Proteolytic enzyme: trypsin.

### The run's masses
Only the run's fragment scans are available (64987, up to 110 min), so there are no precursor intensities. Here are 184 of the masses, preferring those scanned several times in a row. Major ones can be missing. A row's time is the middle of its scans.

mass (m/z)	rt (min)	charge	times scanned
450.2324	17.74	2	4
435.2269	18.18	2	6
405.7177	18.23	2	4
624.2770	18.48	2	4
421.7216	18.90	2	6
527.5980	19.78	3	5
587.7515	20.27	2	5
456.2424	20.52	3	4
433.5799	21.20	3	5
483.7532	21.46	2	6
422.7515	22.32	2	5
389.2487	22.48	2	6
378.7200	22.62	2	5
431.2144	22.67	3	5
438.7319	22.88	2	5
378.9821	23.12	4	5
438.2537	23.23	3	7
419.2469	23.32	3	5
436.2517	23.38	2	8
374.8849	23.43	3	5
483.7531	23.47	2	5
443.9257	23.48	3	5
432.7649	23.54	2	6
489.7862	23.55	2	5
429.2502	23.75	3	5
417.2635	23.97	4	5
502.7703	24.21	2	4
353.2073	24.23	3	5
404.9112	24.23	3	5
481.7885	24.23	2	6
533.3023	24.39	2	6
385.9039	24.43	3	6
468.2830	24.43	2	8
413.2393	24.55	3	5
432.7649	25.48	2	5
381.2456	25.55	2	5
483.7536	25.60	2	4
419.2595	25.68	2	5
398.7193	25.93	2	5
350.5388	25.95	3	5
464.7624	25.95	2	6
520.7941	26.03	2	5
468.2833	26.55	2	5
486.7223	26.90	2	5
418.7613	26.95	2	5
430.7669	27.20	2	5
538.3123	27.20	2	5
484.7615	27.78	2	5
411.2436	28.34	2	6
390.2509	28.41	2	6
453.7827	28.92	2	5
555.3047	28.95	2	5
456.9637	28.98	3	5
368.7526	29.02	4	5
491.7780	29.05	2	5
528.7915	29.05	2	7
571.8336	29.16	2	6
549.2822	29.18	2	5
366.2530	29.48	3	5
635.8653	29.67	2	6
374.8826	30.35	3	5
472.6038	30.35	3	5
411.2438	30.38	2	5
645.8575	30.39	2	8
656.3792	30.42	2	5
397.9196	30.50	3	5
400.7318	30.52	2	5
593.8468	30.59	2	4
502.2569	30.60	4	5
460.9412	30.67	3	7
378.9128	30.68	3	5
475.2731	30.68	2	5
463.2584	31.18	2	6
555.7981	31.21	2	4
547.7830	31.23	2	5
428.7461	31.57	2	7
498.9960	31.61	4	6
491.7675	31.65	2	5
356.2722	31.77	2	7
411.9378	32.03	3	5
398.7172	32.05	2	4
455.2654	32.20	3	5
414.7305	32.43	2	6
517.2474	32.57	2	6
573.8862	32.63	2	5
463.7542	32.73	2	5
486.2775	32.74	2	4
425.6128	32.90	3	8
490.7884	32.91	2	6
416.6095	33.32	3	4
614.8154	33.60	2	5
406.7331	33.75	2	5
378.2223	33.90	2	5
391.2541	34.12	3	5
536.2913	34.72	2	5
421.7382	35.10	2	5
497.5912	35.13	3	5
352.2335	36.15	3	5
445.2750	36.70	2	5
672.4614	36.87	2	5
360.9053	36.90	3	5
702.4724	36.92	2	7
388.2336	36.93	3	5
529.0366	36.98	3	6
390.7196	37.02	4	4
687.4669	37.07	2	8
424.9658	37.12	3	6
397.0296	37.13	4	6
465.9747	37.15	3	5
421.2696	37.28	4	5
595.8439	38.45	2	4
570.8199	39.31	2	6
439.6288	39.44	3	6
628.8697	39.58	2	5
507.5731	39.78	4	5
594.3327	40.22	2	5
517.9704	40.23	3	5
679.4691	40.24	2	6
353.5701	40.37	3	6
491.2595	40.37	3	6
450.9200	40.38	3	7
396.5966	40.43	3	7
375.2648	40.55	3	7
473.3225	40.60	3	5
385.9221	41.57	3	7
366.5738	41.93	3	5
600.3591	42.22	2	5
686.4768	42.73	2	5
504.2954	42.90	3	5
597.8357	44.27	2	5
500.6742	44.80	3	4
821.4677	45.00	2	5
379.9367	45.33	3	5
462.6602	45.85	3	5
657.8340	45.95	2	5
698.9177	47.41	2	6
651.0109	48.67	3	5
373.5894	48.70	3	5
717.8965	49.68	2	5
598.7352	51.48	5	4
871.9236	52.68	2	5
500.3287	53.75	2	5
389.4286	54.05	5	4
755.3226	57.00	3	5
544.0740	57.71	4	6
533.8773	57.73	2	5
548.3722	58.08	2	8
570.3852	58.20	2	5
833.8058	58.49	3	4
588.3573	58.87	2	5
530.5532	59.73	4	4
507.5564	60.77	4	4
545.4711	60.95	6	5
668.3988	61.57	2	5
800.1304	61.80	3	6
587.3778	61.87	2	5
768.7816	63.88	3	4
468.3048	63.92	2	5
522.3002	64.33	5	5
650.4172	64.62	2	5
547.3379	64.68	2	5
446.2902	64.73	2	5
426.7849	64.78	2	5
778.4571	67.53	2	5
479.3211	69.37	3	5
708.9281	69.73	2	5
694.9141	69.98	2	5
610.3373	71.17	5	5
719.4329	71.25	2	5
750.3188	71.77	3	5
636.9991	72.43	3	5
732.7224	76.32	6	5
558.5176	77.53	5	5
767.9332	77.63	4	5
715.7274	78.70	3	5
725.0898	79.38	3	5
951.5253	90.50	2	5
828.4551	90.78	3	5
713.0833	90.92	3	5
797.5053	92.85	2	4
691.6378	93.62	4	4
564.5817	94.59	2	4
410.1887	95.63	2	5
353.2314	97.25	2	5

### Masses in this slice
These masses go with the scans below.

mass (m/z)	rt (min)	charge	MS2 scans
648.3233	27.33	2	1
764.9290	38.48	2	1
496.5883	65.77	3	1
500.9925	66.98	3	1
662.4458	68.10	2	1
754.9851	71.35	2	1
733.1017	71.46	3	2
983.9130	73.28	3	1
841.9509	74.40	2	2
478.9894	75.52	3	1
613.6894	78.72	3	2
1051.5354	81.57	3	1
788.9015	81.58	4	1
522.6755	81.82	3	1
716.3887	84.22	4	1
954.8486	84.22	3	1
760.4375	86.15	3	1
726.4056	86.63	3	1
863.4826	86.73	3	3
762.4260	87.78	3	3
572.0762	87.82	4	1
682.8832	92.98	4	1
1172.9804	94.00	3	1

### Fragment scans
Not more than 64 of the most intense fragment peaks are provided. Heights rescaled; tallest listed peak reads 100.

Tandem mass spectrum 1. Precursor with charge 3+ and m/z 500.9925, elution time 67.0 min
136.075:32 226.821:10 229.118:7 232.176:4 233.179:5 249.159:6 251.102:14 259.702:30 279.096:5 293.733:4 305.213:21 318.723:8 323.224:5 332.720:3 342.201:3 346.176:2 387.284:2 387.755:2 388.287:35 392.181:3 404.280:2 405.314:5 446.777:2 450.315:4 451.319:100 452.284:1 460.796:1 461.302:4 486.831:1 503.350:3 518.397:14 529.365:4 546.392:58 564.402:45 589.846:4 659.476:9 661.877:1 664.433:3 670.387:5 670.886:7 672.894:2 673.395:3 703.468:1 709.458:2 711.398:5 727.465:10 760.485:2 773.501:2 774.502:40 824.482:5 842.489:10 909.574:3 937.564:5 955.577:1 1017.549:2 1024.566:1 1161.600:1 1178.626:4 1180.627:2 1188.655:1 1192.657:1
First choice: K(tmtpro)LLDYLK(tmtpro)
Assignment confidence: low, 40%
Could also be: K(tmtpro)IIDYIK(tmtpro) [low, 40%]
Leucine and isoleucine cannot be told apart here.
Identified fragments (best match):
136.075 32 imm. Y
226.821 10 unknown
229.118 7 int LD
232.176 4 unknown
233.179 5 unknown
249.159 6 unknown
251.102 14 int DY-CO
259.702 30 unknown
279.096 5 int DY
293.733 4 unknown
305.213 21 tag ion
318.723 8 unknown
323.224 5 unknown
332.720 3 unknown
342.201 3 int LLD
346.176 2 unknown
387.284 2 unknown
387.755 2 b4 2+
388.287 35 unknown
392.181 3 int LDY
404.280 2 unknown
405.314 5 a1
446.777 2 unknown
450.315 4 unknown
451.319 100 y1
452.284 1 unknown
460.796 1 unknown
461.302 4 unknown
486.831 1 unknown
503.350 3 unknown
518.397 14 a2
529.365 4 b2-NH3
546.392 58 b2
564.402 45 y2
589.846 4 unknown
659.476 9 b3
661.877 1 unknown
664.433 3 unknown
670.387 5 unknown
670.886 7 unknown
672.894 2 unknown
673.395 3 unknown
703.468 1 unknown
709.458 2 y3-H2O
711.398 5 unknown
727.465 10 y3
760.485 2 unknown
773.501 2 unknown
774.502 40 b4
824.482 5 y4-H2O
842.489 10 y4
909.574 3 a5
937.564 5 b5
955.577 1 y5
1017.549 2 unknown
1024.566 1 unknown
1161.600 1 unknown
1178.626 4 unknown
1180.627 2 unknown
1188.655 1 unknown
1192.657 1 unknown

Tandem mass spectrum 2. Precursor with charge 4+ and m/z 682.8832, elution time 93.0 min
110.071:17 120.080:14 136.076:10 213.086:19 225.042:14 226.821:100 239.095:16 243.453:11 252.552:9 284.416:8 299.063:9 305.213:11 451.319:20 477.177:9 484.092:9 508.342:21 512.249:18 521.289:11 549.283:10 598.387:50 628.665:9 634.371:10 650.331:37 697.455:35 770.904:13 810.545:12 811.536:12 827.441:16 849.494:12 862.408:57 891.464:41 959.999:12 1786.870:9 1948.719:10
First choice: (tmtpro)-DETPDVAGISHLLEHLVFK(tmtpro)
Assignment confidence: fairly high, 90%
Identified fragments:
110.071 17 imm. H
120.080 14 imm. F
136.076 10 unknown
213.086 19 int PD
225.042 14 unknown
226.821 100 unknown
239.095 16 unknown
243.453 11 unknown
252.552 9 unknown
284.416 8 unknown
299.063 9 unknown
305.213 11 tag ion
451.319 20 y1
477.177 9 unknown
484.092 9 unknown
508.342 21 unknown
512.249 18 unknown
521.289 11 a2
549.283 10 b2
598.387 50 y2
628.665 9 unknown
634.371 10 unknown
650.331 37 b3
697.455 35 y3
770.904 13 unknown
810.545 12 y4
811.536 12 unknown
827.441 16 unknown
849.494 12 unknown
862.408 57 b5
891.464 41 b14 2+
959.999 12 b15 2+
1786.870 9 unknown
1948.719 10 unknown

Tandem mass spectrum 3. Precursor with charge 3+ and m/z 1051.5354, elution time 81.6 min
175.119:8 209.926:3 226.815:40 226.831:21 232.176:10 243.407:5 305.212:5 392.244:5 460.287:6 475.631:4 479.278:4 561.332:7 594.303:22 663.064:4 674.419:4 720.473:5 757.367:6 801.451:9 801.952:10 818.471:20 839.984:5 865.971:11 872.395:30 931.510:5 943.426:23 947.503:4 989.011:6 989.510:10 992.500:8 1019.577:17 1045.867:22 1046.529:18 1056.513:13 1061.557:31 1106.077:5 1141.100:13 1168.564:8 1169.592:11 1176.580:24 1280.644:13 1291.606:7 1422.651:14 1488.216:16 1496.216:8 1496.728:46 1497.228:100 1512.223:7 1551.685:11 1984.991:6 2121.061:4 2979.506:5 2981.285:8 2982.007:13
First choice: (tmtpro)-SSDYDAIIK(tmtpro)EMDDNEGSLTLATR
Assignment confidence: high, 99%
Identified fragments:
175.119 8 y1
209.926 3 unknown
226.815 40 unknown
226.831 21 unknown
232.176 10 unknown
243.407 5 unknown
305.212 5 tag ion
392.244 5 b1
460.287 6 y4
475.631 4 unknown
479.278 4 b2
561.332 7 y5
594.303 22 b3
663.064 4 unknown
674.419 4 y6
720.473 5 unknown
757.367 6 b4
801.451 9 b9 2+
801.952 10 b9 2+ isotope
818.471 20 y8
839.984 5 unknown
865.971 11 b10 2+
872.395 30 b5
931.510 5 unknown
943.426 23 b6
947.503 4 y9
989.011 6 b12 2+
989.510 10 b12 2+ isotope
992.500 8 y15 2+
1019.577 17 unknown
1045.867 22 precursor-NH3 3+
1046.529 18 b13 2+
1056.513 13 b7
1061.557 31 y10
1106.077 5 unknown
1141.100 13 y18 2+
1168.564 8 unknown
1169.592 11 b8
1176.580 24 y11
1280.644 13 unknown
1291.606 7 y12
1422.651 14 y13
1488.216 16 unknown
1496.216 8 unknown
1496.728 46 unknown
1497.228 100 unknown
1512.223 7 unknown
1551.685 11 y14
1984.991 6 unknown
2121.061 4 unknown
2979.506 5 unknown
2981.285 8 unknown
2982.007 13 unknown

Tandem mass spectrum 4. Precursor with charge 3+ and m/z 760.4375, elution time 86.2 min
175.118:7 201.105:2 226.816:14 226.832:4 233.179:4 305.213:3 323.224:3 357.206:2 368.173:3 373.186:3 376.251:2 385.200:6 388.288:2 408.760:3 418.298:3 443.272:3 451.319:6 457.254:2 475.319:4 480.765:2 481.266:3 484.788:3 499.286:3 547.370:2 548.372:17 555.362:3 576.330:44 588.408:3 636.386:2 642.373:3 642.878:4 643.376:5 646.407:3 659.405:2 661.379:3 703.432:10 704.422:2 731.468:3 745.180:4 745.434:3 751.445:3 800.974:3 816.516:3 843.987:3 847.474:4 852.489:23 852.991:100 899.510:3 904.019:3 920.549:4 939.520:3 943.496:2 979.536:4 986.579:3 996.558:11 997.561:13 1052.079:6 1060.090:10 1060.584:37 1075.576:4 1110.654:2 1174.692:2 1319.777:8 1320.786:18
First choice: (tmtpro)-GVDPMRPLLPPQSLWLR
Assignment confidence: fairly high, 90%
Identified fragments:
175.118 7 y1
201.105 2 unknown
226.816 14 unknown
226.832 4 unknown
233.179 4 unknown
305.213 3 tag ion
323.224 3 unknown
357.206 2 unknown
368.173 3 unknown
373.186 3 unknown
376.251 2 unknown
385.200 6 int PMR
388.288 2 unknown
408.760 3 unknown
418.298 3 unknown
443.272 3 unknown
451.319 6 unknown
457.254 2 y3-NH3
475.319 4 unknown
480.765 2 b6 2+
481.266 3 unknown
484.788 3 unknown
499.286 3 unknown
547.370 2 unknown
548.372 17 unknown
555.362 3 unknown
576.330 44 b3
588.408 3 unknown
636.386 2 unknown
642.373 3 b9 2+
642.878 4 b9 2+ isotope
643.376 5 b9 2+ 2nd isotope
646.407 3 unknown
659.405 2 unknown
661.379 3 unknown
703.432 10 unknown
704.422 2 unknown
731.468 3 unknown
745.180 4 unknown
745.434 3 unknown
751.445 3 unknown
800.974 3 unknown
816.516 3 unknown
843.987 3 unknown
847.474 4 unknown
852.489 23 y14 2+
852.991 100 unknown
899.510 3 y7
904.019 3 unknown
920.549 4 unknown
939.520 3 unknown
943.496 2 b6-NH3
979.536 4 y8-NH3
986.579 3 unknown
996.558 11 y8
997.561 13 y8 isotope
1052.079 6 unknown
1060.090 10 unknown
1060.584 37 unknown
1075.576 4 unknown
1110.654 2 unknown
1174.692 2 unknown
1319.777 8 y11
1320.786 18 unknown

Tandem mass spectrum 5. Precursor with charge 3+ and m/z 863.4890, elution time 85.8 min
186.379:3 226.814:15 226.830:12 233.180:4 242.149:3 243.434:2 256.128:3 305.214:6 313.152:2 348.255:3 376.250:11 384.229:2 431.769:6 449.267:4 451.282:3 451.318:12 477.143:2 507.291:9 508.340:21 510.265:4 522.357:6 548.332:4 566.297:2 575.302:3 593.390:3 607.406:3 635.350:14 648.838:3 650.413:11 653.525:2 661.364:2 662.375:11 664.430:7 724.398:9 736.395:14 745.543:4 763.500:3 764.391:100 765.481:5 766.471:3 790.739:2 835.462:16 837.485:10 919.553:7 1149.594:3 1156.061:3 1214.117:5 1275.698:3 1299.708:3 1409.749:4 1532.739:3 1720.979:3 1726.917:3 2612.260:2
First choice: AGLADPNRPIGSFLFLGPTGVGK(tmtpro)
Assignment confidence: high, 99%
Identified fragments:
186.379 3 unknown
226.814 15 unknown
226.830 12 unknown
233.180 4 unknown
242.149 3 b3
243.434 2 unknown
256.128 3 int GPT
305.214 6 tag ion
313.152 2 int GPTG
348.255 3 unknown
376.250 11 unknown
384.229 2 unknown
431.769 6 y6 2+
449.267 4 unknown
451.282 3 y7-H2O 2+
451.318 12 y1
477.143 2 unknown
507.291 9 unknown
508.340 21 y2
510.265 4 unknown
522.357 6 unknown
548.332 4 unknown
566.297 2 b12-H2O 2+
575.302 3 b12 2+
593.390 3 unknown
607.406 3 y3
635.350 14 unknown
648.838 3 b13 2+
650.413 11 unknown
653.525 2 unknown
661.364 2 unknown
662.375 11 unknown
664.430 7 y4
724.398 9 unknown
736.395 14 unknown
745.543 4 unknown
763.500 3 unknown
764.391 100 unknown
765.481 5 y5
766.471 3 unknown
790.739 2 unknown
835.462 16 b16 2+
837.485 10 unknown
919.553 7 y7
1149.594 3 b12
1156.061 3 unknown
1214.117 5 unknown
1275.698 3 unknown
1299.708 3 unknown
1409.749 4 b14
1532.739 3 unknown
1720.979 3 unknown
1726.917 3 b17
2612.260 2 unknown

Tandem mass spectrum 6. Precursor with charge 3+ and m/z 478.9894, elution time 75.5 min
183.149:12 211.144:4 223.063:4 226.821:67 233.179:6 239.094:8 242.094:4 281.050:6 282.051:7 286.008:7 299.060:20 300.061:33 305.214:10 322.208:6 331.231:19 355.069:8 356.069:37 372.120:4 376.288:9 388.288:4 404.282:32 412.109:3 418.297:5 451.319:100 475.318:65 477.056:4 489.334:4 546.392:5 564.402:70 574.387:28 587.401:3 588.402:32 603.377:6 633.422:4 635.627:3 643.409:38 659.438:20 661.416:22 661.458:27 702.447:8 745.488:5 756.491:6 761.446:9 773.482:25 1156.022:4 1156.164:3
First choice: (tmtpro)-VAVSIPLK(tmtpro)
Assignment confidence: fairly high, 95%
Identified fragments:
183.149 12 int IP-CO
211.144 4 int IP
223.063 4 unknown
226.821 67 unknown
233.179 6 unknown
239.094 8 unknown
242.094 4 unknown
281.050 6 unknown
282.051 7 unknown
286.008 7 unknown
299.060 20 unknown
300.061 33 unknown
305.214 10 tag ion
322.208 6 unknown
331.231 19 y3 2+
355.069 8 unknown
356.069 37 unknown
372.120 4 unknown
376.288 9 a1
388.288 4 unknown
404.282 32 b1
412.109 3 unknown
418.297 5 unknown
451.319 100 y1
475.318 65 b2
477.056 4 unknown
489.334 4 unknown
546.392 5 a3
564.402 70 y2
574.387 28 b3
587.401 3 unknown
588.402 32 unknown
603.377 6 unknown
633.422 4 a4
635.627 3 unknown
643.409 38 b4-H2O
659.438 20 unknown
661.416 22 b4
661.458 27 y3
702.447 8 unknown
745.488 5 unknown
756.491 6 b5-H2O
761.446 9 unknown
773.482 25 unknown
1156.022 4 unknown
1156.164 3 unknown

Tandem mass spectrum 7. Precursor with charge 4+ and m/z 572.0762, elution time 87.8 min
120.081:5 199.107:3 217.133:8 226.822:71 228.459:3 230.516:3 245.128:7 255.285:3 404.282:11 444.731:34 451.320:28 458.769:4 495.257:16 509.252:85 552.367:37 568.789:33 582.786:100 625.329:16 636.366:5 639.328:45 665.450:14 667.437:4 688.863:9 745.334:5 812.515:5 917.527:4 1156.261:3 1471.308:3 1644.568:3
First choice: (tmtpro)-MVTHDEFLVPFLTK(tmtpro)
Assignment confidence: high, 98%
Identified fragments:
120.081 5 imm. F
199.107 3 unknown
217.133 8 int PF-CO
226.822 71 unknown
228.459 3 unknown
230.516 3 unknown
245.128 7 int PF
255.285 3 unknown
404.282 11 unknown
444.731 34 b5 2+
451.320 28 y1
458.769 4 unknown
495.257 16 unknown
509.252 85 b6 2+
552.367 37 y2
568.789 33 unknown
582.786 100 b7 2+
625.329 16 unknown
636.366 5 b3
639.328 45 b8 2+
665.450 14 y3
667.437 4 unknown
688.863 9 b9 2+
745.334 5 unknown
812.515 5 y4
917.527 4 unknown
1156.261 3 unknown
1471.308 3 unknown
1644.568 3 unknown

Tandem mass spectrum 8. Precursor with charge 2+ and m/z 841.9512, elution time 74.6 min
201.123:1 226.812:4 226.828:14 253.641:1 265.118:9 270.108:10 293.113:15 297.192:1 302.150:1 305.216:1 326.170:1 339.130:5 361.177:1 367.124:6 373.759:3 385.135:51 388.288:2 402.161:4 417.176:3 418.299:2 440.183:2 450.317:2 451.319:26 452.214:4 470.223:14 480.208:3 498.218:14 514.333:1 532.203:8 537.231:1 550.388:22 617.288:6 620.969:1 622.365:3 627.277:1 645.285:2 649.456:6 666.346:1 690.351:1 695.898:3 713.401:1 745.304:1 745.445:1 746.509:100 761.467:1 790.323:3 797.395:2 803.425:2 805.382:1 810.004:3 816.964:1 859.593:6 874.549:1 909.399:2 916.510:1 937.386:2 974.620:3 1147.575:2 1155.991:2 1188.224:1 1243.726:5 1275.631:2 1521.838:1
First choice: YEFPGDDIPVVK(tmtpro)
Assignment confidence: high, 99%
Identified fragments:
201.123 1 unknown
226.812 4 unknown
226.828 14 unknown
253.641 1 unknown
265.118 9 a2
270.108 10 int PGD
293.113 15 b2
297.192 1 unknown
302.150 1 int FPG
305.216 1 tag ion
326.170 1 int DIP
339.130 5 unknown
361.177 1 unknown
367.124 6 unknown
373.759 3 unknown
385.135 51 int PGDD
388.288 2 unknown
402.161 4 unknown
417.176 3 int FPGD
418.299 2 unknown
440.183 2 b3
450.317 2 unknown
451.319 26 y1
452.214 4 unknown
470.223 14 unknown
480.208 3 unknown
498.218 14 int PGDDI
514.333 1 unknown
532.203 8 unknown
537.231 1 b4
550.388 22 y2
617.288 6 unknown
620.969 1 unknown
622.365 3 y9 2+
627.277 1 unknown
645.285 2 unknown
649.456 6 y3
666.346 1 unknown
690.351 1 unknown
695.898 3 y10 2+
713.401 1 unknown
745.304 1 unknown
745.445 1 unknown
746.509 100 y4
761.467 1 unknown
790.323 3 unknown
797.395 2 unknown
803.425 2 unknown
805.382 1 unknown
810.004 3 unknown
816.964 1 unknown
859.593 6 y5
874.549 1 unknown
909.399 2 a8
916.510 1 unknown
937.386 2 b8
974.620 3 y6
1147.575 2 unknown
1155.991 2 unknown
1188.224 1 unknown
1243.726 5 y9
1275.631 2 unknown
1521.838 1 unknown

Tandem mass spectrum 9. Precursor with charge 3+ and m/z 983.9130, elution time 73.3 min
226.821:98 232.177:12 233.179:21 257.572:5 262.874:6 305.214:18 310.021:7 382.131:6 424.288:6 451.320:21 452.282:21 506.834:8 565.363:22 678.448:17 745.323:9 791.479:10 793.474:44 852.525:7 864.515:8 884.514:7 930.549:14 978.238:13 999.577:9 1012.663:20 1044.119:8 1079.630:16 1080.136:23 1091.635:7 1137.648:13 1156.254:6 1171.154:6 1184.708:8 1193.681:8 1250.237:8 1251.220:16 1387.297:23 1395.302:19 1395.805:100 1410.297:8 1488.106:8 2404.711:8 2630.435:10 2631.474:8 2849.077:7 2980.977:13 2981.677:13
First choice: unidentified

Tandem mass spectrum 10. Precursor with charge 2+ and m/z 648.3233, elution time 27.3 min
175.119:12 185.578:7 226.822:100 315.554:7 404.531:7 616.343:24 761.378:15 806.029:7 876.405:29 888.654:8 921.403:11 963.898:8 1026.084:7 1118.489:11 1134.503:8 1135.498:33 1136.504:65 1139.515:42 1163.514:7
First choice: (tmtpro)-DDQEETVR
Assignment confidence: high, 98%
Identified fragments:
175.119 12 y1
185.578 7 unknown
226.822 100 unknown
315.554 7 unknown
404.531 7 unknown
616.343 24 unknown
761.378 15 y6
806.029 7 unknown
876.405 29 y7
888.654 8 unknown
921.403 11 b5
963.898 8 unknown
1026.084 7 unknown
1118.489 11 unknown
1134.503 8 unknown
1135.498 33 unknown
1136.504 65 unknown
1139.515 42 unknown
1163.514 7 unknown

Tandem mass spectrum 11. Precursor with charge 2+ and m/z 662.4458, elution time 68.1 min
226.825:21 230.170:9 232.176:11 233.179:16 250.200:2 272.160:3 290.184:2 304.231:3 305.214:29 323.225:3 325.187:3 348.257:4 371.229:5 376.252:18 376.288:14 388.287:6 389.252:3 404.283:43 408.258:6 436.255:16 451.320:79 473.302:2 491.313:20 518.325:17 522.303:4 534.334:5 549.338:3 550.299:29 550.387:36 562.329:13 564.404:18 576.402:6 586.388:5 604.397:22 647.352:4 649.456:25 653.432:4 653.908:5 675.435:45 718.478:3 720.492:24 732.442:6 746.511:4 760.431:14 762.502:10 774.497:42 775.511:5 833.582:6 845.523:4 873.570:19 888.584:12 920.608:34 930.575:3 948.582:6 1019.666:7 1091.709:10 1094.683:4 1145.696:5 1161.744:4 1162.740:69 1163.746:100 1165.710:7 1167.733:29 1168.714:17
First choice: (tmtpro)-VSLAVVK(tmtpro)
Assignment confidence: high, 99%
Identified fragments:
226.825 21 unknown
230.170 9 unknown
232.176 11 unknown
233.179 16 unknown
250.200 2 unknown
272.160 3 int SLA
290.184 2 unknown
304.231 3 unknown
305.214 29 tag ion
323.225 3 unknown
325.187 3 unknown
348.257 4 unknown
371.229 5 int SLAV
376.252 18 unknown
376.288 14 a1
388.287 6 unknown
389.252 3 unknown
404.283 43 b1
408.258 6 unknown
436.255 16 unknown
451.320 79 y1
473.302 2 b2-H2O
491.313 20 b2
518.325 17 unknown
522.303 4 unknown
534.334 5 unknown
549.338 3 unknown
550.299 29 unknown
550.387 36 y2
562.329 13 unknown
564.404 18 unknown
576.402 6 a3
586.388 5 b3-H2O
604.397 22 b3
647.352 4 unknown
649.456 25 y3
653.432 4 unknown
653.908 5 unknown
675.435 45 b4
718.478 3 unknown
720.492 24 y4
732.442 6 unknown
746.511 4 a5
760.431 14 unknown
762.502 10 unknown
774.497 42 b5
775.511 5 unknown
833.582 6 y5
845.523 4 unknown
873.570 19 b6
888.584 12 unknown
920.608 34 y6
930.575 3 unknown
948.582 6 unknown
1019.666 7 unknown
1091.709 10 unknown
1094.683 4 unknown
1145.696 5 unknown
1161.744 4 unknown
1162.740 69 unknown
1163.746 100 unknown
1165.710 7 unknown
1167.733 29 unknown
1168.714 17 unknown

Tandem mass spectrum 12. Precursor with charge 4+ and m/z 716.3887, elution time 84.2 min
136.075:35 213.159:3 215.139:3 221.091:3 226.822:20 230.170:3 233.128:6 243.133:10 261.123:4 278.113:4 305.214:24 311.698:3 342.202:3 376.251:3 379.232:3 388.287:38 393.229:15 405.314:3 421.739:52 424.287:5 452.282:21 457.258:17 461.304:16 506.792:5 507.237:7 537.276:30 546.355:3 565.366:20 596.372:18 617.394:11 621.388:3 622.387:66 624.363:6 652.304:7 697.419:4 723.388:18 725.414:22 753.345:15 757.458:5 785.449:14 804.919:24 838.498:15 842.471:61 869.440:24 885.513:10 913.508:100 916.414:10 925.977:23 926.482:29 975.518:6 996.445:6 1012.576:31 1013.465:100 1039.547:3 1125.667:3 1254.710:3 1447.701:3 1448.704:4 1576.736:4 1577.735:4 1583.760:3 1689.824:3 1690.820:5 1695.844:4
First choice: (tmtpro)-FIGYGAVLEYK(tmtpro)PYTDTNFR
Assignment confidence: high, 99%
Identified fragments:
136.075 35 imm. Y
213.159 3 int VL
215.139 3 int LE-CO
221.091 3 int GY
226.822 20 unknown
230.170 3 unknown
233.128 6 int PY-CO
243.133 10 int LE
261.123 4 int PY
278.113 4 int GYG
305.214 24 tag ion
311.698 3 unknown
342.202 3 int VLE
376.251 3 unknown
379.232 3 unknown
388.287 38 unknown
393.229 15 unknown
405.314 3 unknown
421.739 52 unknown
424.287 5 a1
452.282 21 b1
457.258 17 unknown
461.304 16 unknown
506.792 5 unknown
507.237 7 y8 2+
537.276 30 y4
546.355 3 unknown
565.366 20 b2
596.372 18 int YK(tmtpro)
617.394 11 unknown
621.388 3 unknown
622.387 66 b3
624.363 6 unknown
652.304 7 y5
697.419 4 unknown
723.388 18 y9 2+
725.414 22 int EYK(tmtpro)
753.345 15 y6
757.458 5 a4
785.449 14 b4
804.919 24 y10 2+
838.498 15 int LEYK(tmtpro)
842.471 61 b5
869.440 24 y11 2+
885.513 10 a6
913.508 100 b6
916.414 10 y7
925.977 23 y12 2+
926.482 29 y12 2+ isotope
975.518 6 y13 2+
996.445 6 y8-NH3
1012.576 31 b7
1013.465 100 y8
1039.547 3 y15 2+
1125.667 3 b8
1254.710 3 b9
1447.701 3 unknown
1448.704 4 unknown
1576.736 4 unknown
1577.735 4 unknown
1583.760 3 unknown
1689.824 3 unknown
1690.820 5 unknown
1695.844 4 unknown

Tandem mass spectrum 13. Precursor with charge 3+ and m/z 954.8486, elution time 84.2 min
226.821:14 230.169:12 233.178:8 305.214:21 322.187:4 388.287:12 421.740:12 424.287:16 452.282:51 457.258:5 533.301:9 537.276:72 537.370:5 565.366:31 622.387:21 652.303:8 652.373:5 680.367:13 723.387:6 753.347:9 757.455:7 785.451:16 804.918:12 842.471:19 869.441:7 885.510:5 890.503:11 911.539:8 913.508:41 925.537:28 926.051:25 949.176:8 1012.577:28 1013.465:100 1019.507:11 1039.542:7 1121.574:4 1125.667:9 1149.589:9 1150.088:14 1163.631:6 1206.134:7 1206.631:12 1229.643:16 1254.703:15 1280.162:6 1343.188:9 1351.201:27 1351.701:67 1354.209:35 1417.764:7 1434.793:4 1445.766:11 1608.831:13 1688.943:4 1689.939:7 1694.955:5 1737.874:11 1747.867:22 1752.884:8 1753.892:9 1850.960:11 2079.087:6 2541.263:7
Same neutral mass as scan 12, at another charge and at about the same time. Shared peaks include that scan's y4, y5, y6, y8, y9 2+, y10 2+, y11 2+ and y15 2+.
First choice: (tmtpro)-FIGYGAVLEYK(tmtpro)PYTDTNFR
Assignment confidence: high, 99%
Identified fragments:
226.821 14 unknown
230.169 12 unknown
233.178 8 unknown
305.214 21 tag ion
322.187 4 y2
388.287 12 unknown
421.740 12 unknown
424.287 16 a1
452.282 51 b1
457.258 5 unknown
533.301 9 unknown
537.276 72 y4
537.370 5 a2
565.366 31 b2
622.387 21 b3
652.303 8 y5
652.373 5 unknown
680.367 13 unknown
723.387 6 y9 2+
753.347 9 y6
757.455 7 a4
785.451 16 b4
804.918 12 y10 2+
842.471 19 b5
869.441 7 y11 2+
885.510 5 a6
890.503 11 unknown
911.539 8 unknown
913.508 41 b6
925.537 28 b11 2+
926.051 25 unknown
949.176 8 precursor-NH3 3+
1012.577 28 b7
1013.465 100 y8
1019.507 11 unknown
1039.542 7 y15 2+
1121.574 4 unknown
1125.667 9 b8
1149.589 9 y17 2+
1150.088 14 y17 2+ isotope
1163.631 6 b15 2+
1206.134 7 y18 2+
1206.631 12 y18 2+ isotope
1229.643 16 unknown
1254.703 15 b9
1280.162 6 unknown
1343.188 9 unknown
1351.201 27 unknown
1351.701 67 unknown
1354.209 35 unknown
1417.764 7 b10
1434.793 4 unknown
1445.766 11 y9
1608.831 13 y10
1688.943 4 unknown
1689.939 7 unknown
1694.955 5 unknown
1737.874 11 y11
1747.867 22 unknown
1752.884 8 unknown
1753.892 9 unknown
1850.960 11 y12
2079.087 6 unknown
2541.263 7 unknown

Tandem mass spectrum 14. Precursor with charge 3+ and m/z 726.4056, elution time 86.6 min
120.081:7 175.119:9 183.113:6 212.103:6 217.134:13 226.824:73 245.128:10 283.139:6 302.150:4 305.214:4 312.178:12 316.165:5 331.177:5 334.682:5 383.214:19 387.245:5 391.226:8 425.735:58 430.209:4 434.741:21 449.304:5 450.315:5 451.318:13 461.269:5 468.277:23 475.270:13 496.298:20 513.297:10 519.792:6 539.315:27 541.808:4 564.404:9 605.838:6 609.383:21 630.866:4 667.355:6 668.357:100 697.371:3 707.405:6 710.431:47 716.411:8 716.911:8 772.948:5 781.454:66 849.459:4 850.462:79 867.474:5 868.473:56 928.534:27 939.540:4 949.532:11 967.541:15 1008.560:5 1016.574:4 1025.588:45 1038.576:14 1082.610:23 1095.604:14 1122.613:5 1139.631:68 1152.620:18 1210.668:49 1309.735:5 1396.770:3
First choice: (tmtpro)-YAELSVAGGPFATLLAHR
Assignment confidence: high, 99%
Identified fragments:
120.081 7 imm. F
175.119 9 y1
183.113 6 unknown
212.103 6 int GGP
217.134 13 int PF-CO
226.824 73 unknown
245.128 10 int PF
283.139 6 int AGGP
302.150 4 int GPF
305.214 4 tag ion
312.178 12 y2
316.165 5 int PFA
331.177 5 unknown
334.682 5 unknown
383.214 19 y3
387.245 5 unknown
391.226 8 unknown
425.735 58 unknown
430.209 4 unknown
434.741 21 unknown
449.304 5 unknown
450.315 5 unknown
451.318 13 unknown
461.269 5 unknown
468.277 23 b1
475.270 13 unknown
496.298 20 y4
513.297 10 y9 2+
519.792 6 unknown
539.315 27 b2
541.808 4 y10 2+
564.404 9 unknown
605.838 6 y12 2+
609.383 21 y5
630.866 4 unknown
667.355 6 unknown
668.357 100 b3
697.371 3 unknown
707.405 6 unknown
710.431 47 y6
716.411 8 unknown
716.911 8 unknown
772.948 5 unknown
781.454 66 unknown
849.459 4 unknown
850.462 79 b5-H2O
867.474 5 unknown
868.473 56 b5
928.534 27 y8
939.540 4 a6
949.532 11 b6-H2O
967.541 15 b6
1008.560 5 y9-NH3
1016.574 4 unknown
1025.588 45 y9
1038.576 14 b7
1082.610 23 y10
1095.604 14 b8
1122.613 5 y11-NH3
1139.631 68 y11
1152.620 18 b9
1210.668 49 y12
1309.735 5 y13
1396.770 3 unknown

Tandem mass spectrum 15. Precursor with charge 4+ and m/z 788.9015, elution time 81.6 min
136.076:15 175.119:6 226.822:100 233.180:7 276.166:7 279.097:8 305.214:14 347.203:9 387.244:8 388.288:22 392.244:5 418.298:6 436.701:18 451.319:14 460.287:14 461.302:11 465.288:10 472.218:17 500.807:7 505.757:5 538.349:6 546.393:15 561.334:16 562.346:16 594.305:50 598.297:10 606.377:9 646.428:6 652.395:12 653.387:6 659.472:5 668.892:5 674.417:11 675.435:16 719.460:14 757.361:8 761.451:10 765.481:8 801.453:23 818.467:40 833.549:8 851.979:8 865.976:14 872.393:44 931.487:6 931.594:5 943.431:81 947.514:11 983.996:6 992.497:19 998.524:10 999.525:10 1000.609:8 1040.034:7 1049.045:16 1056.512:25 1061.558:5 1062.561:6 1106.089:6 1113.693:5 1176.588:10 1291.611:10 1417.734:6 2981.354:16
Same neutral mass as scan 3, in a different charge state and at about the same time. Shared peaks include that scan's y5, y6, y8, y9, y10, y11, y12 and y15 2+.
First choice: (tmtpro)-SSDYDAIIK(tmtpro)EMDDNEGSLTLATR
Assignment confidence: high, 99%
Identified fragments:
136.076 15 imm. Y
175.119 6 y1
226.822 100 unknown
233.180 7 unknown
276.166 7 y2
279.097 8 int DY
305.214 14 tag ion
347.203 9 y3
387.244 8 unknown
388.288 22 unknown
392.244 5 b1
418.298 6 unknown
436.701 18 unknown
451.319 14 unknown
460.287 14 y4
461.302 11 unknown
465.288 10 unknown
472.218 17 unknown
500.807 7 unknown
505.757 5 unknown
538.349 6 unknown
546.393 15 int IK(tmtpro)
561.334 16 y5
562.346 16 unknown
594.305 50 b3
598.297 10 unknown
606.377 9 unknown
646.428 6 unknown
652.395 12 unknown
653.387 6 unknown
659.472 5 int IIK(tmtpro)
668.892 5 unknown
674.417 11 y6
675.435 16 int IK(tmtpro)E
719.460 14 unknown
757.361 8 b4
761.451 10 y7
765.481 8 unknown
801.453 23 b9 2+
818.467 40 y8
833.549 8 unknown
851.979 8 unknown
865.976 14 b10 2+
872.393 44 b5
931.487 6 b11 2+
931.594 5 unknown
943.431 81 b6
947.514 11 y9
983.996 6 y15-NH3 2+
992.497 19 y15 2+
998.524 10 unknown
999.525 10 unknown
1000.609 8 unknown
1040.034 7 y16-H2O 2+
1049.045 16 y16 2+
1056.512 25 b7
1061.558 5 y10
1062.561 6 y10 isotope
1106.089 6 unknown
1113.693 5 unknown
1176.588 10 y11
1291.611 10 y12
1417.734 6 unknown
2981.354 16 unknown

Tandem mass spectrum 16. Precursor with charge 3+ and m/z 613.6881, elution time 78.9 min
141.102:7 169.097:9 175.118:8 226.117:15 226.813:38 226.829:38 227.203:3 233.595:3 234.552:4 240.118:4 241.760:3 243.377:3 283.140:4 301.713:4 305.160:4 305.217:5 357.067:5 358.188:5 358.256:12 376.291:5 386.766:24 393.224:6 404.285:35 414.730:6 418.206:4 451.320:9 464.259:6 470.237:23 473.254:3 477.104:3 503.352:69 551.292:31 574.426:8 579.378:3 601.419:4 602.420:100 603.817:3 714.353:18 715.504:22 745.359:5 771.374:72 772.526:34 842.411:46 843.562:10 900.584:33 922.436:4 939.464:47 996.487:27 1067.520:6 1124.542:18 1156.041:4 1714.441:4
First choice: (tmtpro)-VVVLGAGPAGYSAAFR
Assignment confidence: high, 99%
Identified fragments:
141.102 7 int PA-CO
169.097 9 int PA
175.118 8 y1
226.117 15 int AGP
226.813 38 unknown
226.829 38 unknown
227.203 3 unknown
233.595 3 unknown
234.552 4 unknown
240.118 4 unknown
241.760 3 unknown
243.377 3 unknown
283.140 4 int GAGP
301.713 4 unknown
305.160 4 y2-NH3
305.217 5 unknown
357.067 5 unknown
358.188 5 unknown
358.256 12 unknown
376.291 5 a1
386.766 24 unknown
393.224 6 y3
404.285 35 b1
414.730 6 unknown
418.206 4 unknown
451.320 9 unknown
464.259 6 y4
470.237 23 y9 2+
473.254 3 unknown
477.104 3 unknown
503.352 69 b2
551.292 31 y5
574.426 8 a3
579.378 3 unknown
601.419 4 unknown
602.420 100 b3
603.817 3 unknown
714.353 18 y6
715.504 22 b4
745.359 5 unknown
771.374 72 y7
772.526 34 b5
842.411 46 y8
843.562 10 b6
900.584 33 b7
922.436 4 y9-NH3
939.464 47 y9
996.487 27 y10
1067.520 6 y11
1124.542 18 y12
1156.041 4 unknown
1714.441 4 unknown

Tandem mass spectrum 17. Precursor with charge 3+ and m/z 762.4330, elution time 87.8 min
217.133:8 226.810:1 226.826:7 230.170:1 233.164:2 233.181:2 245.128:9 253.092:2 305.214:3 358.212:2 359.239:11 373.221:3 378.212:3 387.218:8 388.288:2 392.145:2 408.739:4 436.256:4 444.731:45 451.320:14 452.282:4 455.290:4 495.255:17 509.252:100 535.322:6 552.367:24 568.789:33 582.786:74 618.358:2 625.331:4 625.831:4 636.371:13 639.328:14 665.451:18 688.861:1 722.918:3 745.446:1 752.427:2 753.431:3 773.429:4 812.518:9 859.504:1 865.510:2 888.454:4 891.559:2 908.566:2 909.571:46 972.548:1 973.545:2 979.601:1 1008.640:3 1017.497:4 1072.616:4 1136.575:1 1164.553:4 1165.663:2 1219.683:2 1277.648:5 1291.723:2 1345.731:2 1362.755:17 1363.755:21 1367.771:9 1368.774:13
The same neutral mass as scan 7, in a different charge state and at about the same time. Recurring here: that scan's b6 2+, b7 2+, b8 2+, b9 2+, y1, y2, y3 and y4.
First choice: (tmtpro)-MVTHDEFLVPFLTK(tmtpro)
Assignment confidence: high, 99%
Identified fragments:
217.133 8 int PF-CO
226.810 1 unknown
226.826 7 unknown
230.170 1 unknown
233.164 2 unknown
233.181 2 unknown
245.128 9 int PF
253.092 2 int HD
305.214 3 tag ion
358.212 2 int PFL
359.239 11 unknown
373.221 3 unknown
378.212 3 b4-H2O 2+
387.218 8 b4 2+
388.288 2 unknown
392.145 2 int DEF
408.739 4 unknown
436.256 4 b1
444.731 45 b5 2+
451.320 14 y1
452.282 4 unknown
455.290 4 y5 2+
495.255 17 unknown
509.252 100 b6 2+
535.322 6 b2
552.367 24 y2
568.789 33 unknown
582.786 74 b7 2+
618.358 2 b3-H2O
625.331 4 unknown
625.831 4 unknown
636.371 13 b3
639.328 14 b8 2+
665.451 18 y3
688.861 1 b9 2+
722.918 3 unknown
745.446 1 unknown
752.427 2 unknown
753.431 3 unknown
773.429 4 b4
812.518 9 y4
859.504 1 unknown
865.510 2 unknown
888.454 4 b5
891.559 2 y5-H2O
908.566 2 unknown
909.571 46 y5
972.548 1 unknown
973.545 2 unknown
979.601 1 unknown
1008.640 3 y6
1017.497 4 b6
1072.616 4 unknown
1136.575 1 unknown
1164.553 4 unknown
1165.663 2 unknown
1219.683 2 unknown
1277.648 5 b8
1291.723 2 unknown
1345.731 2 unknown
1362.755 17 unknown
1363.755 21 unknown
1367.771 9 unknown
1368.774 13 unknown
Probably mixed in: (tmtpro)-FVNSILADAIR, 2+, precursor 761.95. Ions: 359.24 [y3], 752.43 [b4], 865.51 [b5], 972.55 [y9]

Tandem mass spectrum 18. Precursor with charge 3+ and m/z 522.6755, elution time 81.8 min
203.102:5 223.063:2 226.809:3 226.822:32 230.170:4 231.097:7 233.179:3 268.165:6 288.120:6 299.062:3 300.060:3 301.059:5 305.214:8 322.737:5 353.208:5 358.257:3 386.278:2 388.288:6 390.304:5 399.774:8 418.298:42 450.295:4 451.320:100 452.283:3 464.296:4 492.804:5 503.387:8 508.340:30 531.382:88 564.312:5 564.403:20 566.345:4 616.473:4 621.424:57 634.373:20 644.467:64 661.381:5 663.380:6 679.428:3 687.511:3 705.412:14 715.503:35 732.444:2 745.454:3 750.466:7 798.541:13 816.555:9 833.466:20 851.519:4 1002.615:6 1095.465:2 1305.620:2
First choice: (tmtpro)-LILATEGLK(tmtpro)
Assignment confidence: high, 99%
Identified fragments:
203.102 5 int TE-CO
223.063 2 unknown
226.809 3 unknown
226.822 32 unknown
230.170 4 unknown
231.097 7 int TE
233.179 3 unknown
268.165 6 unknown
288.120 6 int TEG
299.062 3 unknown
300.060 3 unknown
301.059 5 unknown
305.214 8 tag ion
322.737 5 unknown
353.208 5 unknown
358.257 3 unknown
386.278 2 unknown
388.288 6 unknown
390.304 5 a1
399.774 8 unknown
418.298 42 b1
450.295 4 unknown
451.320 100 y1
452.283 3 unknown
464.296 4 unknown
492.804 5 unknown
503.387 8 a2
508.340 30 unknown
531.382 88 b2
564.312 5 unknown
564.403 20 y2
566.345 4 y8-NH3 2+
616.473 4 a3
621.424 57 y3
634.373 20 unknown
644.467 64 b3
661.381 5 unknown
663.380 6 unknown
679.428 3 unknown
687.511 3 a4
705.412 14 unknown
715.503 35 b4
732.444 2 unknown
745.454 3 unknown
750.466 7 y4
798.541 13 b5-H2O
816.555 9 b5
833.466 20 unknown
851.519 4 y5
1002.615 6 b7
1095.465 2 unknown
1305.620 2 unknown

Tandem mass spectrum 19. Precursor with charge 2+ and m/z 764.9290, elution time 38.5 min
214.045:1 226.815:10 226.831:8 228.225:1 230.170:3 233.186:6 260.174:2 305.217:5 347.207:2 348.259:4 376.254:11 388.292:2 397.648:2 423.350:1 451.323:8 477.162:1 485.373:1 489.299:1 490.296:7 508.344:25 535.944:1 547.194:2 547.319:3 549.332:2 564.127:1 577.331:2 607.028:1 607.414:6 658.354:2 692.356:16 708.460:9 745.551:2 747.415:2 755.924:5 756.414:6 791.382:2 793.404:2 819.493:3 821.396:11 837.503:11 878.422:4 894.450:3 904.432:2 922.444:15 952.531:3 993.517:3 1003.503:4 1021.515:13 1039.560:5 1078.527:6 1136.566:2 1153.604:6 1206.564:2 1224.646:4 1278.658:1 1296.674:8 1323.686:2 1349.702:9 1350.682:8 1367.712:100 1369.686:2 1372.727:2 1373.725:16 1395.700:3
First choice: unassigned

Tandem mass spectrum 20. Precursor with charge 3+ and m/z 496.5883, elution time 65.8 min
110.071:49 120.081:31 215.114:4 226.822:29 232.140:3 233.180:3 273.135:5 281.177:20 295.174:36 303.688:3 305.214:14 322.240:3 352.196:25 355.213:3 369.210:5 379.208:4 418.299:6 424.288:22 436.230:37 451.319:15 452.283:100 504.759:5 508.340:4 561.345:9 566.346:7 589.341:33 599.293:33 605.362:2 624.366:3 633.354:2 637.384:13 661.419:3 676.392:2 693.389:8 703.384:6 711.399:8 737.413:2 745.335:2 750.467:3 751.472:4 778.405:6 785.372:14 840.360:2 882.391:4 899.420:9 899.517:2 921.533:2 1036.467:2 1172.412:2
First choice: (tmtpro)-FHNWYGFGR
Assignment confidence: high, 99%
Identified fragments:
110.071 49 imm. H
120.081 31 imm. F
215.114 4 y2-NH3
226.822 29 unknown
232.140 3 y2
233.180 3 unknown
273.135 5 unknown
281.177 20 unknown
295.174 36 b2 2+
303.688 3 unknown
305.214 14 tag ion
322.240 3 unknown
352.196 25 b3 2+
355.213 3 unknown
369.210 5 unknown
379.208 4 y3
418.299 6 unknown
424.288 22 a1
436.230 37 y4
451.319 15 unknown
452.283 100 b1
504.759 5 unknown
508.340 4 unknown
561.345 9 a2
566.346 7 unknown
589.341 33 b2
599.293 33 y5
605.362 2 unknown
624.366 3 unknown
633.354 2 unknown
637.384 13 unknown
661.419 3 unknown
676.392 2 unknown
693.389 8 unknown
703.384 6 b3
711.399 8 unknown
737.413 2 unknown
745.335 2 unknown
750.467 3 unknown
751.472 4 unknown
778.405 6 unknown
785.372 14 y6
840.360 2 unknown
882.391 4 y7-NH3
899.420 9 y7
899.517 2 unknown
921.533 2 unknown
1036.467 2 y8
1172.412 2 unknown

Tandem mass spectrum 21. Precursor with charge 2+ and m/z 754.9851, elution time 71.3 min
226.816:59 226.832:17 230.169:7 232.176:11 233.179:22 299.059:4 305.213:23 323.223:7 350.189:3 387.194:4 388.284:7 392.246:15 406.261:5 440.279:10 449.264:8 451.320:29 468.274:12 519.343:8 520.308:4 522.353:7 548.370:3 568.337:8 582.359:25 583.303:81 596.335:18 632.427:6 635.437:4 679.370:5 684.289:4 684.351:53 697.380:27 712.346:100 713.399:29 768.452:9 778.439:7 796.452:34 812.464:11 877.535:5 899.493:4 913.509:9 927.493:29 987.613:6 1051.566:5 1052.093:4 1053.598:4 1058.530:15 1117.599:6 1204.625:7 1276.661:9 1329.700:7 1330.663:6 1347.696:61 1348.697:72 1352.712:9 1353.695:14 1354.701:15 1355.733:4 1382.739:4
First choice: (tmtpro)-TLIQNLK(tmtpro)A
Assignment confidence: fairly high, 90%
Identified fragments:
226.816 59 unknown
226.832 17 unknown
230.169 7 unknown
232.176 11 unknown
233.179 22 unknown
299.059 4 unknown
305.213 23 tag ion
323.223 7 unknown
350.189 3 unknown
387.194 4 unknown
388.284 7 unknown
392.246 15 unknown
406.261 5 b1
440.279 10 unknown
449.264 8 unknown
451.320 29 unknown
468.274 12 unknown
519.343 8 b2
520.308 4 unknown
522.353 7 y2
548.370 3 unknown
568.337 8 unknown
582.359 25 unknown
583.303 81 unknown
596.335 18 unknown
632.427 6 b3
635.437 4 y3
679.370 5 unknown
684.289 4 unknown
684.351 53 unknown
697.380 27 unknown
712.346 100 unknown
713.399 29 unknown
768.452 9 unknown
778.439 7 unknown
796.452 34 unknown
812.464 11 unknown
877.535 5 y5
899.493 4 unknown
913.509 9 unknown
927.493 29 unknown
987.613 6 b6
1051.566 5 unknown
1052.093 4 unknown
1053.598 4 unknown
1058.530 15 unknown
1117.599 6 unknown
1204.625 7 unknown
1276.661 9 unknown
1329.700 7 unknown
1330.663 6 unknown
1347.696 61 unknown
1348.697 72 unknown
1352.712 9 unknown
1353.695 14 unknown
1354.701 15 unknown
1355.733 4 unknown
1382.739 4 unknown
Probably mixed in: (tmtpro)-SGFTVMMK(tmtpro), 2+, precursor 754.93. Ions: 449.26 [b2], 451.32 [y1], 582.36 [y2], 596.34 [b3], 697.38 [b4], 713.40 [y3], 796.45 [b5], 812.46 [y4], 913.51 [y5], 927.49 [b6], 1058.53 [b7], 1117.60 [y7]

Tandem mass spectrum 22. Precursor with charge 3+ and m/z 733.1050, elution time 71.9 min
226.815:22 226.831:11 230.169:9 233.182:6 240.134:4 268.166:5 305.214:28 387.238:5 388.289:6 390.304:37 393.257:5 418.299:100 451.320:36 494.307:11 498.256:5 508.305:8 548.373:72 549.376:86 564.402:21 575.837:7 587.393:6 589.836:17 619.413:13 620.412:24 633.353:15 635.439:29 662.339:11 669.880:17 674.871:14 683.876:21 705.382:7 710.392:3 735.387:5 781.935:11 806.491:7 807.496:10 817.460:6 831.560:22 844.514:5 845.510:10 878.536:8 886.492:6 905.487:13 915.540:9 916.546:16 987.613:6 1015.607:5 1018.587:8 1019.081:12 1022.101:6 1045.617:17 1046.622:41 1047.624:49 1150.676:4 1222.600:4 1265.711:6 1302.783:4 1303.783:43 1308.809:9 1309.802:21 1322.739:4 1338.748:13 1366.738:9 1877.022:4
First choice: (tmtpro)-RMGLGPVYSTPVALK(tmtpro)
Assignment confidence: high, 99%
Identified fragments:
226.815 22 unknown
226.831 11 unknown
230.169 9 unknown
233.182 6 unknown
240.134 4 unknown
268.166 5 int LGP
305.214 28 tag ion
387.238 5 unknown
388.289 6 unknown
390.304 37 unknown
393.257 5 unknown
418.299 100 unknown
451.320 36 y1
494.307 11 unknown
498.256 5 unknown
508.305 8 b7 2+
548.373 72 unknown
549.376 86 unknown
564.402 21 y2
575.837 7 unknown
587.393 6 unknown
589.836 17 b8 2+
619.413 13 unknown
620.412 24 unknown
633.353 15 b9 2+
635.439 29 y3
662.339 11 unknown
669.880 17 unknown
674.871 14 b10-H2O 2+
683.876 21 b10 2+
705.382 7 unknown
710.392 3 unknown
735.387 5 unknown
781.935 11 b12 2+
806.491 7 unknown
807.496 10 unknown
817.460 6 b13 2+
831.560 22 y5
844.514 5 unknown
845.510 10 unknown
878.536 8 unknown
886.492 6 unknown
905.487 13 unknown
915.540 9 unknown
916.546 16 unknown
987.613 6 a7
1015.607 5 b7
1018.587 8 unknown
1019.081 12 unknown
1022.101 6 unknown
1045.617 17 unknown
1046.622 41 unknown
1047.624 49 unknown
1150.676 4 unknown
1222.600 4 unknown
1265.711 6 unknown
1302.783 4 unknown
1303.783 43 unknown
1308.809 9 unknown
1309.802 21 unknown
1322.739 4 unknown
1338.748 13 a10
1366.738 9 b10
1877.022 4 unknown

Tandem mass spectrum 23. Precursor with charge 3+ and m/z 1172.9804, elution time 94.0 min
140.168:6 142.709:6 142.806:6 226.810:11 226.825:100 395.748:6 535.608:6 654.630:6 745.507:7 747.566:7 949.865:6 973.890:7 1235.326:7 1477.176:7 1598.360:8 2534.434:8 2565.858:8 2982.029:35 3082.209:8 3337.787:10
First choice: no reliable match

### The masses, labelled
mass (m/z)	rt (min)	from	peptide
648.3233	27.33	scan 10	(tmtpro)-DDQEETVR
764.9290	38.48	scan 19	unlabelled
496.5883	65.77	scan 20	(tmtpro)-FHNWYGFGR
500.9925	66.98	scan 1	K(tmtpro)LLDYLK(tmtpro) (only a guess)
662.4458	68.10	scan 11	(tmtpro)-VSLAVVK(tmtpro)
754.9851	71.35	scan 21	(tmtpro)-TLIQNLK(tmtpro)A
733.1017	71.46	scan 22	(tmtpro)-RMGLGPVYSTPVALK(tmtpro)
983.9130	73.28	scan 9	unlabelled
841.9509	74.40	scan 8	YEFPGDDIPVVK(tmtpro)
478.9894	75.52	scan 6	(tmtpro)-VAVSIPLK(tmtpro)
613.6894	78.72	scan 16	(tmtpro)-VVVLGAGPAGYSAAFR
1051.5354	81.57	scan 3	(tmtpro)-SSDYDAIIK(tmtpro)EMDDNEGSLTLATR
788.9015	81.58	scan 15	(tmtpro)-SSDYDAIIK(tmtpro)EMDDNEGSLTLATR
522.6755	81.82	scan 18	(tmtpro)-LILATEGLK(tmtpro)
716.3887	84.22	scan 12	(tmtpro)-FIGYGAVLEYK(tmtpro)PYTDTNFR
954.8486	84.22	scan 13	(tmtpro)-FIGYGAVLEYK(tmtpro)PYTDTNFR
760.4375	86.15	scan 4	(tmtpro)-GVDPMRPLLPPQSLWLR
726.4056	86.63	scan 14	(tmtpro)-YAELSVAGGPFATLLAHR
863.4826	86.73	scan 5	AGLADPNRPIGSFLFLGPTGVGK(tmtpro)
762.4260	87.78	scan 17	(tmtpro)-MVTHDEFLVPFLTK(tmtpro)
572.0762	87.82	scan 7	(tmtpro)-MVTHDEFLVPFLTK(tmtpro)
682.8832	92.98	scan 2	(tmtpro)-DETPDVAGISHLLEHLVFK(tmtpro)
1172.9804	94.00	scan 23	unlabelled